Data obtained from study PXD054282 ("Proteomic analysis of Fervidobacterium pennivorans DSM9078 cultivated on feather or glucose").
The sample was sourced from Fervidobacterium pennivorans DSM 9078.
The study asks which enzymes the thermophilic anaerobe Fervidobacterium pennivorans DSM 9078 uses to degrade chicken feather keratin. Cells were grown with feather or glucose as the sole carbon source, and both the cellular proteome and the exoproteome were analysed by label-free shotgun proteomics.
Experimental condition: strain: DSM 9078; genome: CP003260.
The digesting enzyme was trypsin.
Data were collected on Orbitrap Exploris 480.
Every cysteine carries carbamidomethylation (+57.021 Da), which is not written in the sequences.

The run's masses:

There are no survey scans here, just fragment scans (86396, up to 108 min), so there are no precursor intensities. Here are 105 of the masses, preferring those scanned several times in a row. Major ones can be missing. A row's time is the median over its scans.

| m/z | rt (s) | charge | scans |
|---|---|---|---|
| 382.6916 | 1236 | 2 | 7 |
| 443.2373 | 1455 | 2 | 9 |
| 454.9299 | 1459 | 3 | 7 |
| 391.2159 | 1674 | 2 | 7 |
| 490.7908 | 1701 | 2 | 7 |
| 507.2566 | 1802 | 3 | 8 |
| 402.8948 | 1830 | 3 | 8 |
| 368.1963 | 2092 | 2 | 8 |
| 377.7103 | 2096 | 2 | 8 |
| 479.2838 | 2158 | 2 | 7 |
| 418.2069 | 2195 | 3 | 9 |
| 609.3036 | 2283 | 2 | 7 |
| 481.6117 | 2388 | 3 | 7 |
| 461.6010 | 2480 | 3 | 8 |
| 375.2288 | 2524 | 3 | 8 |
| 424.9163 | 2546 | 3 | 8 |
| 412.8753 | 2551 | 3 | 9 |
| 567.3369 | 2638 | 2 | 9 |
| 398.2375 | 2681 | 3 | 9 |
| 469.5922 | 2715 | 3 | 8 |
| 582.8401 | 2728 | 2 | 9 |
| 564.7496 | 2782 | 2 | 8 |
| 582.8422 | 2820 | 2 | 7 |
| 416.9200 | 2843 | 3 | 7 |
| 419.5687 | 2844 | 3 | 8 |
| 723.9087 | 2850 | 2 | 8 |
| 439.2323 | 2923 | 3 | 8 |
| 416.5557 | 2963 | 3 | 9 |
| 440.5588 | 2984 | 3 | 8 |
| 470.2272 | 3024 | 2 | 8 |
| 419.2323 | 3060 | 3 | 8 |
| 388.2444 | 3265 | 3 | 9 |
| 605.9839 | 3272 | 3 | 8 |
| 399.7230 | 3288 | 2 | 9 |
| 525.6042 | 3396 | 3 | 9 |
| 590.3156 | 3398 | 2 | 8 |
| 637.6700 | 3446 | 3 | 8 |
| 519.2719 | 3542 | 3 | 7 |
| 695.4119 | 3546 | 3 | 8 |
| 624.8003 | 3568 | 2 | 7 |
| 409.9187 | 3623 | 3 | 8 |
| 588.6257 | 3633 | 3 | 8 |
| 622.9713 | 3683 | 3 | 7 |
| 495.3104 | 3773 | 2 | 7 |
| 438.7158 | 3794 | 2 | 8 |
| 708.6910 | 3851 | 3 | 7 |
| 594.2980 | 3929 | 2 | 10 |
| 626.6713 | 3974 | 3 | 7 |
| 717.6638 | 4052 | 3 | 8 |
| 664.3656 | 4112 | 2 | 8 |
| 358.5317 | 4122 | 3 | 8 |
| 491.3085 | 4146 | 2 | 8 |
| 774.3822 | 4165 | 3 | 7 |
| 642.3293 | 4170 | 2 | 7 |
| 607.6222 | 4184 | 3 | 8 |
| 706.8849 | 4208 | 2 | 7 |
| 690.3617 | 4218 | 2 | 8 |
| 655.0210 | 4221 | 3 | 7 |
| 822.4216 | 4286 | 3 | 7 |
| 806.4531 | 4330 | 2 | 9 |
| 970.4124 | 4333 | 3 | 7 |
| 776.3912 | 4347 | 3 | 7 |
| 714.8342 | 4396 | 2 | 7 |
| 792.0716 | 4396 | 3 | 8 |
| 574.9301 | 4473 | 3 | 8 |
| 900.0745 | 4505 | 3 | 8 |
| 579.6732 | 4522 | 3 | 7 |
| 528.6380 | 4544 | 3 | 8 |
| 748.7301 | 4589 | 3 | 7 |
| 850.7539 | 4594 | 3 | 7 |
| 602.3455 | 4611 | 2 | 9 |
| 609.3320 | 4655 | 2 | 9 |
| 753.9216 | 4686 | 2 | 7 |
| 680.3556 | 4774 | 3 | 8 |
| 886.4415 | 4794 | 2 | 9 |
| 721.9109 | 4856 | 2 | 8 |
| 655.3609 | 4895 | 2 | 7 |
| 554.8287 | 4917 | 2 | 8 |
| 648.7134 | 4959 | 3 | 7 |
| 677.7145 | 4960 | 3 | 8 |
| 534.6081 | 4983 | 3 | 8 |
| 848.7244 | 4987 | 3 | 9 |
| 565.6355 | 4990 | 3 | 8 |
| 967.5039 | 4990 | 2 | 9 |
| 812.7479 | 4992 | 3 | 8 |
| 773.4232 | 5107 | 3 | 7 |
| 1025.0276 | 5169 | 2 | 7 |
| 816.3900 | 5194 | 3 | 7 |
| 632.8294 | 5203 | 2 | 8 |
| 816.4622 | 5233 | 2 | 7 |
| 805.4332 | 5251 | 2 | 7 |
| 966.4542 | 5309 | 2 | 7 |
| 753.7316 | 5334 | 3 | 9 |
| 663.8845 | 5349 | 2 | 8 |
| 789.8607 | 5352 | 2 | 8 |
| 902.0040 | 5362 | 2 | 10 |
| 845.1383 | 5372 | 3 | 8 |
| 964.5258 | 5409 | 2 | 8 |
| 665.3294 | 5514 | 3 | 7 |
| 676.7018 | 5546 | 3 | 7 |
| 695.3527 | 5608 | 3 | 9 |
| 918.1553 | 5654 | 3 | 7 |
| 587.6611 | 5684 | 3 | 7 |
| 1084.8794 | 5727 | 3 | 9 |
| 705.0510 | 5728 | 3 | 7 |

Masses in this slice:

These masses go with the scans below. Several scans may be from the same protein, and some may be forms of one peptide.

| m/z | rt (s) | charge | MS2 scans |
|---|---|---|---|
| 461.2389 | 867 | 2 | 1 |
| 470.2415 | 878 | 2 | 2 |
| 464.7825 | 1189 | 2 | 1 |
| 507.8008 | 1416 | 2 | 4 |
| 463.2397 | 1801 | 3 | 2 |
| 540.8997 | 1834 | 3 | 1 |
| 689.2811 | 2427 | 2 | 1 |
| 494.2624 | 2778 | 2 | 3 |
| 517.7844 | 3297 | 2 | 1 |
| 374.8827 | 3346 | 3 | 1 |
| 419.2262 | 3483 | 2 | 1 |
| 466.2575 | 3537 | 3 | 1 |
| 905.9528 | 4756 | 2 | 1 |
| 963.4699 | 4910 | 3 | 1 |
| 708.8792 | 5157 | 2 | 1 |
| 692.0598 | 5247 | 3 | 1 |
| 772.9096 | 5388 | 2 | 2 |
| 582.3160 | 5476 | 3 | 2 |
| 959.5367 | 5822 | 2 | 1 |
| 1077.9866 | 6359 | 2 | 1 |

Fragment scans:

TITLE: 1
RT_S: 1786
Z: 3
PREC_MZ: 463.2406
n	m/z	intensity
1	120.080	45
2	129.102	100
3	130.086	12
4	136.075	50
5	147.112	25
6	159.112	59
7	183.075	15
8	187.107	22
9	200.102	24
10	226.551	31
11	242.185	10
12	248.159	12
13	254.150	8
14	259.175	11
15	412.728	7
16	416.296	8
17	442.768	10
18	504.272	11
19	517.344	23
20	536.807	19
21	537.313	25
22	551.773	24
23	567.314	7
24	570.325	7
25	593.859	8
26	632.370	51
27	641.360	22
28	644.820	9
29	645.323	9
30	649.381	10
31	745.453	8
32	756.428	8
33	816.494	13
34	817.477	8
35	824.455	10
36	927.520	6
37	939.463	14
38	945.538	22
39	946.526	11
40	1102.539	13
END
Shortlist: {"VSVYDKEYGVTK": "99%"}
Fragment annotation: 147.112 (y1) | 248.159 (y2) | 567.314 (y5) | 824.455 (y7) | 412.728 (y7 2+) | 1102.539 (y9) | 551.773 (y9 2+) | 644.820 (y11 2+) | 187.107 (b2) | 129.102 (y1-H2O) | 130.086 (y1-NH3) | 159.112 (a2) | 136.075 (imm(Y)) | 645.323 (y11 2+ isotope)
Looks chimeric with: AQLKEAIDTIRK, 3+, precursor 462.61. Ions: 200.102 (b2) | 416.296 (y3) | 517.344 (y4) | 570.325 (b5) | 632.370 (y5) | 641.360 (b6) | 745.453 (y6) | 816.494 (y7) | 945.538 (y8)

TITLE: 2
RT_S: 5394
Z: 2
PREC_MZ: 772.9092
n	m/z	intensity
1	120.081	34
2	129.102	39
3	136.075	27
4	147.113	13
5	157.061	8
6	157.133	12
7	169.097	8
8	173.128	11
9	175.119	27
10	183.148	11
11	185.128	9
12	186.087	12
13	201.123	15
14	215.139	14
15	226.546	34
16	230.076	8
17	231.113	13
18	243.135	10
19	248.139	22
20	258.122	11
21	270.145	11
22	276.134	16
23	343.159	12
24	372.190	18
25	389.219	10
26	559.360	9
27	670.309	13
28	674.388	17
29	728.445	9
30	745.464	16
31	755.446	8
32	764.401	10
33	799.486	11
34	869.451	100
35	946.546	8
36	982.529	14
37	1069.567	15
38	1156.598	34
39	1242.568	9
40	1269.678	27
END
Shortlist: {"QFLSSIPFSYSIR": "99%"}
Fragment annotation: 175.119 (y1) | 869.451 (y7) | 982.529 (y8) | 1069.567 (y9) | 1156.598 (y10) | 1269.678 (y11) | 276.134 (b2) | 389.219 (b3) | 258.122 (b2-H2O) | 372.190 (b3-NH3) | 248.139 (a2) | 764.401 (p-NH3 2+) | 173.128 (LS-CO internal) | 201.123 (LS internal) | 120.081 (imm(F)) | 136.075 (imm(Y))

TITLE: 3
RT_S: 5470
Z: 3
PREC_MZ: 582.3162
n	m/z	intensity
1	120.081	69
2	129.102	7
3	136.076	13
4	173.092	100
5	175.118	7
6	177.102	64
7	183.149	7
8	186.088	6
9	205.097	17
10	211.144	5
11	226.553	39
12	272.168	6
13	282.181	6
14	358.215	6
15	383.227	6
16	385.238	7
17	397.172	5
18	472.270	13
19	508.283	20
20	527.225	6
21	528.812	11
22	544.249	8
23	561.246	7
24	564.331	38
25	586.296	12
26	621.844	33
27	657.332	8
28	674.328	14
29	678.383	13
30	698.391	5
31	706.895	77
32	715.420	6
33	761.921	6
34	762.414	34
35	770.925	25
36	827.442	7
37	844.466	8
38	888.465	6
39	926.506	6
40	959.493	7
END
Shortlist: {"GFQGIDALVESLSRPR": "99%"}
Fragment annotation: 175.118 (y1) | 272.168 (y2) | 715.420 (y6) | 358.215 (y6 2+) | 844.466 (y7) | 472.270 (y8 2+) | 528.812 (y9 2+) | 564.331 (y10 2+) | 621.844 (y11 2+) | 678.383 (y12 2+) | 706.895 (y13 2+) | 770.925 (y14 2+) | 205.097 (b2) | 698.391 (y6-NH3) | 827.442 (y7-NH3) | 926.506 (y8-NH3) | 761.921 (y14-H2O 2+) | 762.414 (y14-NH3 2+) | 177.102 (a2) | 186.088 (QG internal) | 120.081 (imm(F))

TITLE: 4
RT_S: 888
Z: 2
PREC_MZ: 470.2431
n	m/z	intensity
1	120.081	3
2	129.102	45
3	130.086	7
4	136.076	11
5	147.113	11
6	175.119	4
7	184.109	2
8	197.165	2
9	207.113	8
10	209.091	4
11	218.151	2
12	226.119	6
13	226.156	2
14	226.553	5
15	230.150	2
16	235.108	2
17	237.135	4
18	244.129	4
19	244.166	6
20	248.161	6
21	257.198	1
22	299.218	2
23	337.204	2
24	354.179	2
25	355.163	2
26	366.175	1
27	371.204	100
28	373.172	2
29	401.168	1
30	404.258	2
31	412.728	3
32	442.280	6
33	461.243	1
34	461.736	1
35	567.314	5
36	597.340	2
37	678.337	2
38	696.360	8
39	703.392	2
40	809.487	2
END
Against scan 1, the neutral mass is about 448.23 Da lighter. The peaks in common include scan 1's y1, y2, y5 and y7 2+.
Shortlist: {"DKEYGVTK": "99%"}
Fragment annotation: 147.113 (y1) | 248.161 (y2) | 567.314 (y5) | 696.360 (y6) | 412.728 (y7 2+) | 244.129 (b2) | 373.172 (b3) | 129.102 (y1-H2O) | 130.086 (y1-NH3) | 230.150 (y2-H2O) | 226.119 (b2-H2O) | 355.163 (b3-H2O) | 461.243 (p-H2O 2+) | 136.076 (imm(Y))

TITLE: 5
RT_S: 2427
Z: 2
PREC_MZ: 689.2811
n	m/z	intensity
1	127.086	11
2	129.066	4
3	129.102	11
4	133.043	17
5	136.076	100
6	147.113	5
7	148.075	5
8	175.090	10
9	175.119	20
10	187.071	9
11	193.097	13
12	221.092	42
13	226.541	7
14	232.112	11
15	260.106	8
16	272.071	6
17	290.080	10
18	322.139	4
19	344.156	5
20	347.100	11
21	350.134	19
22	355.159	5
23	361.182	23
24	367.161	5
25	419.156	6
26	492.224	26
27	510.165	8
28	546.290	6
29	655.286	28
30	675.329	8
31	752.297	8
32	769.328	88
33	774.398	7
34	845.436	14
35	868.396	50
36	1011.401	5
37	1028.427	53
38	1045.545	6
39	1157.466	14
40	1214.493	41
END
Shortlist: {"YGECVNYMGER": "99%"}
Fragment annotation: 175.119 (y1) | 361.182 (y3) | 492.224 (y4) | 655.286 (y5) | 769.328 (y6) | 868.396 (y7) | 1028.427 (y8) | 1157.466 (y9) | 1214.493 (y10) | 221.092 (b2) | 350.134 (b3) | 510.165 (b4) | 344.156 (y3-NH3) | 752.297 (y6-NH3) | 1011.401 (y8-NH3) | 193.097 (a2) | 322.139 (a3) | 187.071 (GE internal) | 232.112 (CV-CO internal) | 260.106 (CV internal) | 272.071 (EC-H2O internal) | 290.080 (EC internal) | 347.100 (GEC internal) | 133.043 (imm(C(cam))) | 136.076 (imm(Y))
Looks chimeric with: AMQSLAVEGNVEK, 2+, precursor 688.35. Ions: 147.113 (y1) | 546.290 (y5) | 675.329 (y6) | 774.398 (y7) | 845.436 (y8) | 1045.545 (y10)

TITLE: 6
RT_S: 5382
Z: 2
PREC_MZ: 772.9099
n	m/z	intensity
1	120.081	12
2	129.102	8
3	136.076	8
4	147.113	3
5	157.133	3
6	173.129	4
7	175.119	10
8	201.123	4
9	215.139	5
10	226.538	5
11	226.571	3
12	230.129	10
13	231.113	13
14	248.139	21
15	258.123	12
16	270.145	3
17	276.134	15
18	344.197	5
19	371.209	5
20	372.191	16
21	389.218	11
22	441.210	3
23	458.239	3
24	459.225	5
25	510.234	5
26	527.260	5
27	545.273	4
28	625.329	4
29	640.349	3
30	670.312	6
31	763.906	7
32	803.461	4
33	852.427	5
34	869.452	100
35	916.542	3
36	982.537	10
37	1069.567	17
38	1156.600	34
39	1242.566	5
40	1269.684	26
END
Same precursor as scan 2 and at about the same time. Recurring here: scan 2's b2, b3, y1, y7, y8, y9, y10 and y11.
Shortlist: {"QFLSSIPFSYSIR": "99%"}
Fragment annotation: 175.119 (y1) | 625.329 (y5) | 869.452 (y7) | 982.537 (y8) | 1069.567 (y9) | 1156.600 (y10) | 1269.684 (y11) | 276.134 (b2) | 389.218 (b3) | 852.427 (y7-NH3) | 258.123 (b2-H2O) | 371.209 (b3-H2O) | 372.191 (b3-NH3) | 458.239 (b4-H2O) | 459.225 (b4-NH3) | 545.273 (b5-H2O) | 248.139 (a2) | 763.906 (p-H2O 2+) | 173.129 (LS-CO internal) | 201.123 (LS internal) | 120.081 (imm(F)) | 136.076 (imm(Y))

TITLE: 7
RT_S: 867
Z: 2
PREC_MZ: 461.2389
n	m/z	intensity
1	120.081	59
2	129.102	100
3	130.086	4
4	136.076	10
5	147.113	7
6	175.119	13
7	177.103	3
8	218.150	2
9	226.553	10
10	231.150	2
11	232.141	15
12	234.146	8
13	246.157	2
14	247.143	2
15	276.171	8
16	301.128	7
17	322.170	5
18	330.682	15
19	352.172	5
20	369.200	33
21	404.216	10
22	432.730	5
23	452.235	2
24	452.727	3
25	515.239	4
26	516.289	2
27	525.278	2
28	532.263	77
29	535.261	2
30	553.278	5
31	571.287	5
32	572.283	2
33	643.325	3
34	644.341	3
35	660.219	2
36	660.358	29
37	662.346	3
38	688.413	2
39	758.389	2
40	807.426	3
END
Shortlist: {"GGFKYHGR": "99%"}
Fragment annotation: 175.119 (y1) | 232.141 (y2) | 369.200 (y3) | 532.263 (y4) | 660.358 (y5) | 330.682 (y5 2+) | 807.426 (y6) | 404.216 (y6 2+) | 432.730 (y7 2+) | 553.278 (b5) | 352.172 (y3-NH3) | 515.239 (y4-NH3) | 322.170 (y5-NH3 2+) | 535.261 (b5-H2O) | 452.235 (p-H2O 2+) | 452.727 (p-NH3 2+) | 276.171 (FK internal) | 301.128 (YH internal) | 120.081 (imm(F)) | 136.076 (imm(Y))

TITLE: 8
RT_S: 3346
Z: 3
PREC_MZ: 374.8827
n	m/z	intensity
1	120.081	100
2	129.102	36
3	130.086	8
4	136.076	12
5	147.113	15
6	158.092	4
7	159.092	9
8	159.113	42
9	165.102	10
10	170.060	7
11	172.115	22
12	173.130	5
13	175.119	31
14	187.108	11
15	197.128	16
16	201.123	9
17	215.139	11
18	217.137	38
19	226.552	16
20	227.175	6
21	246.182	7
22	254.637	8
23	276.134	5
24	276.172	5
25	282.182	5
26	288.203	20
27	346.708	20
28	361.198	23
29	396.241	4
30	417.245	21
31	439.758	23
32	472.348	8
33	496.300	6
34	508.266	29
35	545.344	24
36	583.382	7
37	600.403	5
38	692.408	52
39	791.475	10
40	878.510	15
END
Shortlist: {"MISVFKELR": "99%"}
Fragment annotation: 175.119 (y1) | 288.203 (y2) | 417.245 (y3) | 545.344 (y4) | 692.408 (y5) | 346.708 (y5 2+) | 791.475 (y6) | 396.241 (y6 2+) | 878.510 (y7) | 439.758 (y7 2+) | 496.300 (y8 2+) | 158.092 (y1-NH3) | 217.137 (a2) | 159.113 (SV-CO internal) | 173.130 (IS-CO internal) | 187.108 (SV internal) | 201.123 (IS internal) | 276.172 (FK internal) | 120.081 (imm(F))

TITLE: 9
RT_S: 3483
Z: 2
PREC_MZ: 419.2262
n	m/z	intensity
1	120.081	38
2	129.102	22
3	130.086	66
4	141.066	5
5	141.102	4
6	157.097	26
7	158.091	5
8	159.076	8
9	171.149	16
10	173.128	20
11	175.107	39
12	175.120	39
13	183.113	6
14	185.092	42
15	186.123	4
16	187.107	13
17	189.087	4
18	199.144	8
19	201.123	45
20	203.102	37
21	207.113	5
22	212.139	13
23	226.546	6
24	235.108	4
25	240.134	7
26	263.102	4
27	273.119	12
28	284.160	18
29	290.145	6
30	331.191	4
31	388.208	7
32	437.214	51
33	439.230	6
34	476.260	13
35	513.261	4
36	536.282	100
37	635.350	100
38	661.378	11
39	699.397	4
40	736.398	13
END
Shortlist: {"TTVVFDR": "99%"}
Fragment annotation: 175.120 (y1) | 290.145 (y2) | 437.214 (y3) | 536.282 (y4) | 635.350 (y5) | 736.398 (y6) | 203.102 (b2) | 158.091 (y1-NH3) | 273.119 (y2-NH3) | 185.092 (b2-H2O) | 284.160 (b3-H2O) | 175.107 (a2) | 171.149 (VV-CO internal) | 173.128 (TV-CO internal) | 183.113 (TV-H2O internal) | 199.144 (VV internal) | 201.123 (TV internal) | 235.108 (FD-CO internal) | 263.102 (FD internal) | 120.081 (imm(F))

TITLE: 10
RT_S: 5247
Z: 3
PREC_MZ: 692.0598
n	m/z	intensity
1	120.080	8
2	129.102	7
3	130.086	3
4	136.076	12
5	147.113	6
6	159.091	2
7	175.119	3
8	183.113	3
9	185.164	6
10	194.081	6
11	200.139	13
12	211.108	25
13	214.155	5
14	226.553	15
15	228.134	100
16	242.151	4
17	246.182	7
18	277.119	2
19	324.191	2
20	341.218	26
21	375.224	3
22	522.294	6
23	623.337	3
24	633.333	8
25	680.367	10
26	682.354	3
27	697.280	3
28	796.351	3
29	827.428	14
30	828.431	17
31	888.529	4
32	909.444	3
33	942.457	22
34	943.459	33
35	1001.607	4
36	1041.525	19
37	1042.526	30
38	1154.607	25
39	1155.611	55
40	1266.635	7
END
Shortlist: {"NLNLLYENVIQVSSIAKR": "55%", "something else": "45%"}
Fragment annotation: 175.119 (y1) | 888.529 (y8) | 1001.607 (y9) | 228.134 (b2) | 211.108 (b2-NH3) | 200.139 (a2) | 136.076 (imm(Y))
Looks chimeric with: VQLVDFGTFEVK, 2+, precursor 691.37. Ions: 147.113 (y1) | 246.182 (y2) | 341.218 (b3) | 375.224 (y3) | 522.294 (y4) | 623.337 (y5) | 827.428 (y7) | 942.457 (y8) | 1041.525 (y9) | 1154.607 (y10)

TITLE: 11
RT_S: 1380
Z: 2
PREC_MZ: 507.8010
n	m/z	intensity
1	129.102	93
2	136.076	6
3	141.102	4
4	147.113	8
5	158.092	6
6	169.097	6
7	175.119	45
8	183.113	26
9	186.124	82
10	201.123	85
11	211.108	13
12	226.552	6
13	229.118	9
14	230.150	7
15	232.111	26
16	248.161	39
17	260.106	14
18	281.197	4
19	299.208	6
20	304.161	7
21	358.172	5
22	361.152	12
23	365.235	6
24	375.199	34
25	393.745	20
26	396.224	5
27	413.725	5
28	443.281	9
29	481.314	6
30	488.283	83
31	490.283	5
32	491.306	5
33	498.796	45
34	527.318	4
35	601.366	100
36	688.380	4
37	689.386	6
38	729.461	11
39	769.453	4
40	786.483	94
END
Shortlist: {"EVGKIIAER": "99%"}
Fragment annotation: 175.119 (y1) | 304.161 (y2) | 375.199 (y3) | 488.283 (y4) | 601.366 (y5) | 729.461 (y6) | 365.235 (y6 2+) | 786.483 (y7) | 393.745 (y7 2+) | 443.281 (y8 2+) | 229.118 (b2) | 527.318 (b5) | 158.092 (y1-NH3) | 358.172 (y3-NH3) | 769.453 (y7-NH3) | 211.108 (b2-H2O) | 396.224 (b4-H2O) | 201.123 (a2) | 498.796 (p-H2O 2+) | 186.124 (GK internal) | 299.208 (GKI internal)

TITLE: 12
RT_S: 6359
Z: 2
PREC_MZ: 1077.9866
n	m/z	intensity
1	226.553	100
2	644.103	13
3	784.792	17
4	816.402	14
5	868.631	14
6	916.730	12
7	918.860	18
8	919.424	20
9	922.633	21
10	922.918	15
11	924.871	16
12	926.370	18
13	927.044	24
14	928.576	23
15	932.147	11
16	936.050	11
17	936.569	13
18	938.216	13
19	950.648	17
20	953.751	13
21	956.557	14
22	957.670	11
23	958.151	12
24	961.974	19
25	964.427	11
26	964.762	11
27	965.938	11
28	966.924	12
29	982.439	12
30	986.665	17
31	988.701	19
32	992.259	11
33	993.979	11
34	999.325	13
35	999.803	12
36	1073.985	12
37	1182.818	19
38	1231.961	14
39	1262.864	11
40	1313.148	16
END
Shortlist: unassigned

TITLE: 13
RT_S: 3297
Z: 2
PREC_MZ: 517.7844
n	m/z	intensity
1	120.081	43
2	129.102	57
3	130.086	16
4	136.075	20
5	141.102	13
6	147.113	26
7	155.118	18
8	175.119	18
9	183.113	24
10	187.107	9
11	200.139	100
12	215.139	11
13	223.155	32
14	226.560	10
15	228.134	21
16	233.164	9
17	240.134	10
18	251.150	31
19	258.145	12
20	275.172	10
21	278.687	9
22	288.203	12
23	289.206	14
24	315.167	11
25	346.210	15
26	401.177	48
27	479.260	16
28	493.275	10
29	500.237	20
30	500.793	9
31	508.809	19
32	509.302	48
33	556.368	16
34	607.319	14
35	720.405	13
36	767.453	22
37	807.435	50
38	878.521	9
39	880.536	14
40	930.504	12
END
Shortlist: {"NLSLNFAQK": "99%"}
Fragment annotation: 147.113 (y1) | 275.172 (y2) | 346.210 (y3) | 493.275 (y4) | 607.319 (y5) | 720.405 (y6) | 807.435 (y7) | 228.134 (b2) | 315.167 (b3) | 129.102 (y1-H2O) | 130.086 (y1-NH3) | 258.145 (y2-NH3) | 200.139 (a2) | 120.081 (imm(F))

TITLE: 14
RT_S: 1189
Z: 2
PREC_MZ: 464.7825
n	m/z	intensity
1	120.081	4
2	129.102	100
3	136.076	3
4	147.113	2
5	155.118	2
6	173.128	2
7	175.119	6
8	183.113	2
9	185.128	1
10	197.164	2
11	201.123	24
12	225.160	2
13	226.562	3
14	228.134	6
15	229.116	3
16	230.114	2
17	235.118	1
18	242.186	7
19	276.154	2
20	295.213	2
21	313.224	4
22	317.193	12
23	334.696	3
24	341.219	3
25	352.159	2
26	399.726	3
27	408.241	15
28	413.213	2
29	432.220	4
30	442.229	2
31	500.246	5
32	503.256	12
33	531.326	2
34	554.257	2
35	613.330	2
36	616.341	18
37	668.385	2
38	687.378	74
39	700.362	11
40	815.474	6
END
Shortlist: {"IKALADAAR": "99%"}
Fragment annotation: 175.119 (y1) | 317.193 (y3) | 432.220 (y4) | 503.256 (y5) | 616.341 (y6) | 687.378 (y7) | 815.474 (y8) | 408.241 (y8 2+) | 242.186 (b2) | 313.224 (b3) | 399.726 (y8-NH3 2+) | 225.160 (b2-NH3) | 295.213 (b3-H2O) | 185.128 (AL internal)

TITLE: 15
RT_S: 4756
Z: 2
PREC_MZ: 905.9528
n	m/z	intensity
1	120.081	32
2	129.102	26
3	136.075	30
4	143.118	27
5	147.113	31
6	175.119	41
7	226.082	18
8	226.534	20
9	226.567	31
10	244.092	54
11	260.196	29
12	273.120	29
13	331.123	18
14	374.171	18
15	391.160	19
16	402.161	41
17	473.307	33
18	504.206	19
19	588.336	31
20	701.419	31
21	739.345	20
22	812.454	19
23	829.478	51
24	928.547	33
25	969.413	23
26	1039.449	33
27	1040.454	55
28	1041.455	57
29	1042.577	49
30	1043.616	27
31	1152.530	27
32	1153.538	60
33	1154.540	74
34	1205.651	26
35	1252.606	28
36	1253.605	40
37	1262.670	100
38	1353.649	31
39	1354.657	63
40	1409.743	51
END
Shortlist: {"ASNEFGYNVQLDNVLK": "99%"}
Fragment annotation: 147.113 (y1) | 260.196 (y2) | 473.307 (y4) | 588.336 (y5) | 701.419 (y6) | 829.478 (y7) | 928.547 (y8) | 1042.577 (y9) | 1205.651 (y10) | 1262.670 (y11) | 1409.743 (y12) | 273.120 (b3) | 402.161 (b4) | 129.102 (y1-H2O) | 812.454 (y7-NH3) | 226.082 (NE-H2O internal) | 244.092 (NE internal) | 331.123 (SNE internal) | 391.160 (NEF internal) | 120.081 (imm(F)) | 136.075 (imm(Y))

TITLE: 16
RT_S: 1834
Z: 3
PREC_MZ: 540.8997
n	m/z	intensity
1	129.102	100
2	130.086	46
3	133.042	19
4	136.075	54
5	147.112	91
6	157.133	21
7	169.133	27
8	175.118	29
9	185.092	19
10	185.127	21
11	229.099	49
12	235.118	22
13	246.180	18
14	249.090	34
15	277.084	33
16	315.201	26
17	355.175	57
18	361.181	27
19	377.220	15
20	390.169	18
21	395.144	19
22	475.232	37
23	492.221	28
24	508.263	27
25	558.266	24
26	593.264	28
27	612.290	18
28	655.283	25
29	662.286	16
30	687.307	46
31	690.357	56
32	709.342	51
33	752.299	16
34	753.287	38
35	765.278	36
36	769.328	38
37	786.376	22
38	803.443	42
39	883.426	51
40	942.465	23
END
Compared with scan 5, this peptide measures about 243.13 Da heavier. The peaks in common include that scan's y1, y3, y4, y5 and y6. Moved by the same mass: that scan's b3 to 593.264 (b5 here), b4 to 753.287 (b6 here).
Shortlist: {"SRYGECVNYMGER": "99%"}
Fragment annotation: 175.118 (y1) | 361.181 (y3) | 492.221 (y4) | 655.283 (y5) | 769.328 (y6) | 593.264 (b5) | 753.287 (b6) | 752.299 (y6-NH3) | 133.042 (imm(C(cam))) | 136.075 (imm(Y))
Looks chimeric with: M(ox)EINAQMVK, 2+, precursor 540.26. Ions: 147.112 (y1) | 246.180 (y2) | 277.084 (b2) | 377.220 (y3) | 390.169 (b3) | 690.357 (y6) | 803.443 (y7)

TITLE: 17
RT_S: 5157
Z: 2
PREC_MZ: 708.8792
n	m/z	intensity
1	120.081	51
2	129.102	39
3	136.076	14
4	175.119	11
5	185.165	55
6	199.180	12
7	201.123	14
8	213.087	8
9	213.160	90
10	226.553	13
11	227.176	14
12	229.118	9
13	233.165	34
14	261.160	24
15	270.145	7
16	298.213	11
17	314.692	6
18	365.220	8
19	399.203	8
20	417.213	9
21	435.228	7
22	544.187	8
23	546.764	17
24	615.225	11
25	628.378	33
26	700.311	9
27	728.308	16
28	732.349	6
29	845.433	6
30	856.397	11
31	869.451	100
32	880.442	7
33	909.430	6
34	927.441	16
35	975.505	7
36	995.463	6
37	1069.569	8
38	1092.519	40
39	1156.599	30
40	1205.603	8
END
Relative to scan 2, this peptide measures about 128.06 Da lighter. Shared peaks include that scan's y1, y7, y9 and y10. Shifted by that mass: that scan's b3 to 261.160 (b2 here).
Shortlist: {"FLSSIPFSYSIR": "85%", "something else": "15%"}
Fragment annotation: 175.119 (y1) | 869.451 (y7) | 1069.569 (y9) | 1156.599 (y10) | 261.160 (b2) | 435.228 (b4) | 417.213 (b4-H2O) | 233.165 (a2) | 120.081 (imm(F)) | 136.076 (imm(Y))

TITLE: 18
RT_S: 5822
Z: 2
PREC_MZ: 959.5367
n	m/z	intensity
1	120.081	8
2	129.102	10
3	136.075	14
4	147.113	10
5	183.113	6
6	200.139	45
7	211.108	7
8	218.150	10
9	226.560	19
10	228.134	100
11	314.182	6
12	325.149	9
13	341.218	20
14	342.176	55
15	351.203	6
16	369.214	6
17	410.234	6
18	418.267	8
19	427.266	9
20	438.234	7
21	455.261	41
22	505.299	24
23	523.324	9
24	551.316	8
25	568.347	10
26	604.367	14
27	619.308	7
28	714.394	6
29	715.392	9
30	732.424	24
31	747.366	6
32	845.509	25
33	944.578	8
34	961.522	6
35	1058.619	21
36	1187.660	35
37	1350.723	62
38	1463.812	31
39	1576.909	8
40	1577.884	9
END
Shortlist: {"NLNLLYENVIQVSSIAK": "99%"}
Fragment annotation: 147.113 (y1) | 218.150 (y2) | 418.267 (y4) | 505.299 (y5) | 604.367 (y6) | 732.424 (y7) | 845.509 (y8) | 944.578 (y9) | 1058.619 (y10) | 1187.660 (y11) | 1350.723 (y12) | 1463.812 (y13) | 1576.909 (y14) | 228.134 (b2) | 342.176 (b3) | 455.261 (b4) | 568.347 (b5) | 129.102 (y1-H2O) | 715.392 (y7-NH3) | 211.108 (b2-NH3) | 325.149 (b3-NH3) | 438.234 (b4-NH3) | 551.316 (b5-NH3) | 200.139 (a2) | 314.182 (a3) | 427.266 (a4) | 341.218 (LNL internal) | 136.075 (imm(Y))

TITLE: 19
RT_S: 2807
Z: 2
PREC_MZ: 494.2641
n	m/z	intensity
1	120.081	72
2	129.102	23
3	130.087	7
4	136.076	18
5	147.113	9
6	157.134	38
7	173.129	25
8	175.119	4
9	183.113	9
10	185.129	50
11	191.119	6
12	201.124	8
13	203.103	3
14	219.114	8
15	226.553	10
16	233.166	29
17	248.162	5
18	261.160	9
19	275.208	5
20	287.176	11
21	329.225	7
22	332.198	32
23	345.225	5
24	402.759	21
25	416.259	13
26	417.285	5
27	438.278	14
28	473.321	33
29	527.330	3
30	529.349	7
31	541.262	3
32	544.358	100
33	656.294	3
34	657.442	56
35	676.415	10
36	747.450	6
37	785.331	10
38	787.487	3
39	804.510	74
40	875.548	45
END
Shortlist: {"(pyro)-QVEEMLKK": "90%"}
Fragment annotation: 147.113 (y1) | 275.208 (y2) | 129.102 (y1-H2O) | 130.087 (y1-NH3) | 183.113 (a2)
Looks chimeric with: IAFIAGLRK, 2+, precursor 494.82. Ions: 185.129 (b2) | 332.198 (b3) | 473.321 (y4) | 544.358 (y5) | 657.442 (y6) | 804.510 (y7) | 875.548 (y8)

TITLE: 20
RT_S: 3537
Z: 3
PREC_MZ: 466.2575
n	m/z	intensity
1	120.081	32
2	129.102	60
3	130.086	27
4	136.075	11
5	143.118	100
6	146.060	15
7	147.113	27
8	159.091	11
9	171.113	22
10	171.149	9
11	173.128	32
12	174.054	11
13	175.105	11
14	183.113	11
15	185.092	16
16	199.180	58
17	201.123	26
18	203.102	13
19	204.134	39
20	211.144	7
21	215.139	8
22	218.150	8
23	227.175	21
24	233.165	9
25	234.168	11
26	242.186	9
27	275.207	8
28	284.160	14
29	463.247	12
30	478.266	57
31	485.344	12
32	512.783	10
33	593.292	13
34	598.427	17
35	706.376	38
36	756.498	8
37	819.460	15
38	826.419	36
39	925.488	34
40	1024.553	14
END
Shortlist: {"GITTVVFDRGGFK": "90%"}
Fragment annotation: 147.113 (y1) | 826.419 (y7) | 925.488 (y8) | 463.247 (y8 2+) | 1024.553 (y9) | 512.783 (y9 2+) | 171.113 (b2) | 129.102 (y1-H2O) | 130.086 (y1-NH3) | 143.118 (a2) | 120.081 (imm(F))
Looks chimeric with: LLIDPYAK, 2+, precursor 466.78. Ions: 218.150 (y2) | 227.175 (b2) | 478.266 (y4) | 593.292 (y5) | 706.376 (y6) | 819.460 (y7)

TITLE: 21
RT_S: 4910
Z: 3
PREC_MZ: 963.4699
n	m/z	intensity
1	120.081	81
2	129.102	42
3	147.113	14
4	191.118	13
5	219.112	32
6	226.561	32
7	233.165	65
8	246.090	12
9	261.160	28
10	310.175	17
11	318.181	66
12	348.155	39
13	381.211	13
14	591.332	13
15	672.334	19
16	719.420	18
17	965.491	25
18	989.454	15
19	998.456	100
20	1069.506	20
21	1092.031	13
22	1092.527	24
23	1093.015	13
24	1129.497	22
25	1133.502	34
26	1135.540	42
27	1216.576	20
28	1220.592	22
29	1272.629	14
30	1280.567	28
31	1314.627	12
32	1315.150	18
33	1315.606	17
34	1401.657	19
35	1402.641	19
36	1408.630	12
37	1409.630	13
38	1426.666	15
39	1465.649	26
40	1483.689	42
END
Shortlist: {"FLGMGISGGSEGALKGPSLMPGGDYQAYK": "90%"}
Fragment annotation: 147.113 (y1) | 310.175 (y2) | 381.211 (y3) | 672.334 (y5) | 998.456 (y9) | 1129.497 (y10) | 1426.666 (y13) | 1483.689 (y14) | 1092.031 (y22 2+) | 1135.540 (y23 2+) | 1220.592 (y25 2+) | 1314.627 (y27 2+) | 261.160 (b2) | 318.181 (b3) | 129.102 (y1-H2O) | 1409.630 (y13-NH3) | 233.165 (a2) | 246.090 (GMG internal) | 120.081 (imm(F)) | 1092.527 (y22 2+ isotope)
Looks chimeric with: FAELGGAFGSGAAYTM(ox)FGR, 2+, precursor 963.44. Ions: 219.112 (b2) | 348.155 (b3) | 989.454 (y9) | 1133.502 (y11) | 1280.567 (y12) | 1408.630 (y14) | 1465.649 (y15)

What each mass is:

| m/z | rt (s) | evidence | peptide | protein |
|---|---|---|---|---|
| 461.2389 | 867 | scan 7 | GGFKYHGR | rplR |
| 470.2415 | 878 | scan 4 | DKEYGVTK | 6-phosphogluconate dehydrogenase, decarboxylating (H9U9V3) |
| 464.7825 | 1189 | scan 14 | IKALADAAR | rplR |
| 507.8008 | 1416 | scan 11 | EVGKIIAER | rplR |
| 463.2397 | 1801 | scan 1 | VSVYDKEYGVTK | 6-phosphogluconate dehydrogenase, decarboxylating (H9U9V3) |
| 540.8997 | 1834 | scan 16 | SRYGECVNYMGER | 6-phosphogluconate dehydrogenase, decarboxylating (H9U9V3) |
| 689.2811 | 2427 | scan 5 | YGECVNYMGER | 6-phosphogluconate dehydrogenase, decarboxylating (H9U9V3) |
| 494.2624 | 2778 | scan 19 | (pyro)-QVEEMLKK | 6-phosphogluconate dehydrogenase, decarboxylating (H9U9V3) |
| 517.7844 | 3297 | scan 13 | NLSLNFAQK | 6-phosphogluconate dehydrogenase, decarboxylating (H9U9V3) |
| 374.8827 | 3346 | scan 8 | MISVFKELR | 6-phosphogluconate dehydrogenase, decarboxylating (H9U9V3) |
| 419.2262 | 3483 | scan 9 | TTVVFDR | rplR |
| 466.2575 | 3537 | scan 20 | GITTVVFDRGGFK | rplR |
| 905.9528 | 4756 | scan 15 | ASNEFGYNVQLDNVLK | 6-phosphogluconate dehydrogenase, decarboxylating (H9U9V3) |
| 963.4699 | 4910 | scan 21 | FLGMGISGGSEGALKGPSLMPGGDYQAYK | 6-phosphogluconate dehydrogenase, decarboxylating (H9U9V3) |
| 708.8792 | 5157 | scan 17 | FLSSIPFSYSIR | 6-phosphogluconate dehydrogenase, decarboxylating (H9U9V3) |
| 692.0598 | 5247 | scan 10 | NLNLLYENVIQVSSIAKR (uncertain) | 6-phosphogluconate dehydrogenase, decarboxylating (H9U9V3), if the peptide is right |
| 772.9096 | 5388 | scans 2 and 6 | QFLSSIPFSYSIR | 6-phosphogluconate dehydrogenase, decarboxylating (H9U9V3) |
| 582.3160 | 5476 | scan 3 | GFQGIDALVESLSRPR | 6-phosphogluconate dehydrogenase, decarboxylating (H9U9V3) |
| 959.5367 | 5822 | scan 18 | NLNLLYENVIQVSSIAK | 6-phosphogluconate dehydrogenase, decarboxylating (H9U9V3) |
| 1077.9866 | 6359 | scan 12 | unknown | - |

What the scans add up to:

- Scans 1, 2, 3, 4, 5, 6, 8, 13, 15, 16, 17, 18, 19 and 21: 13 peptides of 6-phosphogluconate dehydrogenase, decarboxylating (Ferpe_0141, H9U9V3). These scans cover residues 18-26, 30-70, 124-160, 165-177, 290-298, 347-362 and 398-414 of its 474 residues. Scan 10 may belong here too.
- Scans 7, 9, 11, 14 and 20: 5 peptides of Large ribosomal subunit protein uL18 (rplR, H9UD81). These scans cover residues 78-86 and 91-116 of its 122 residues.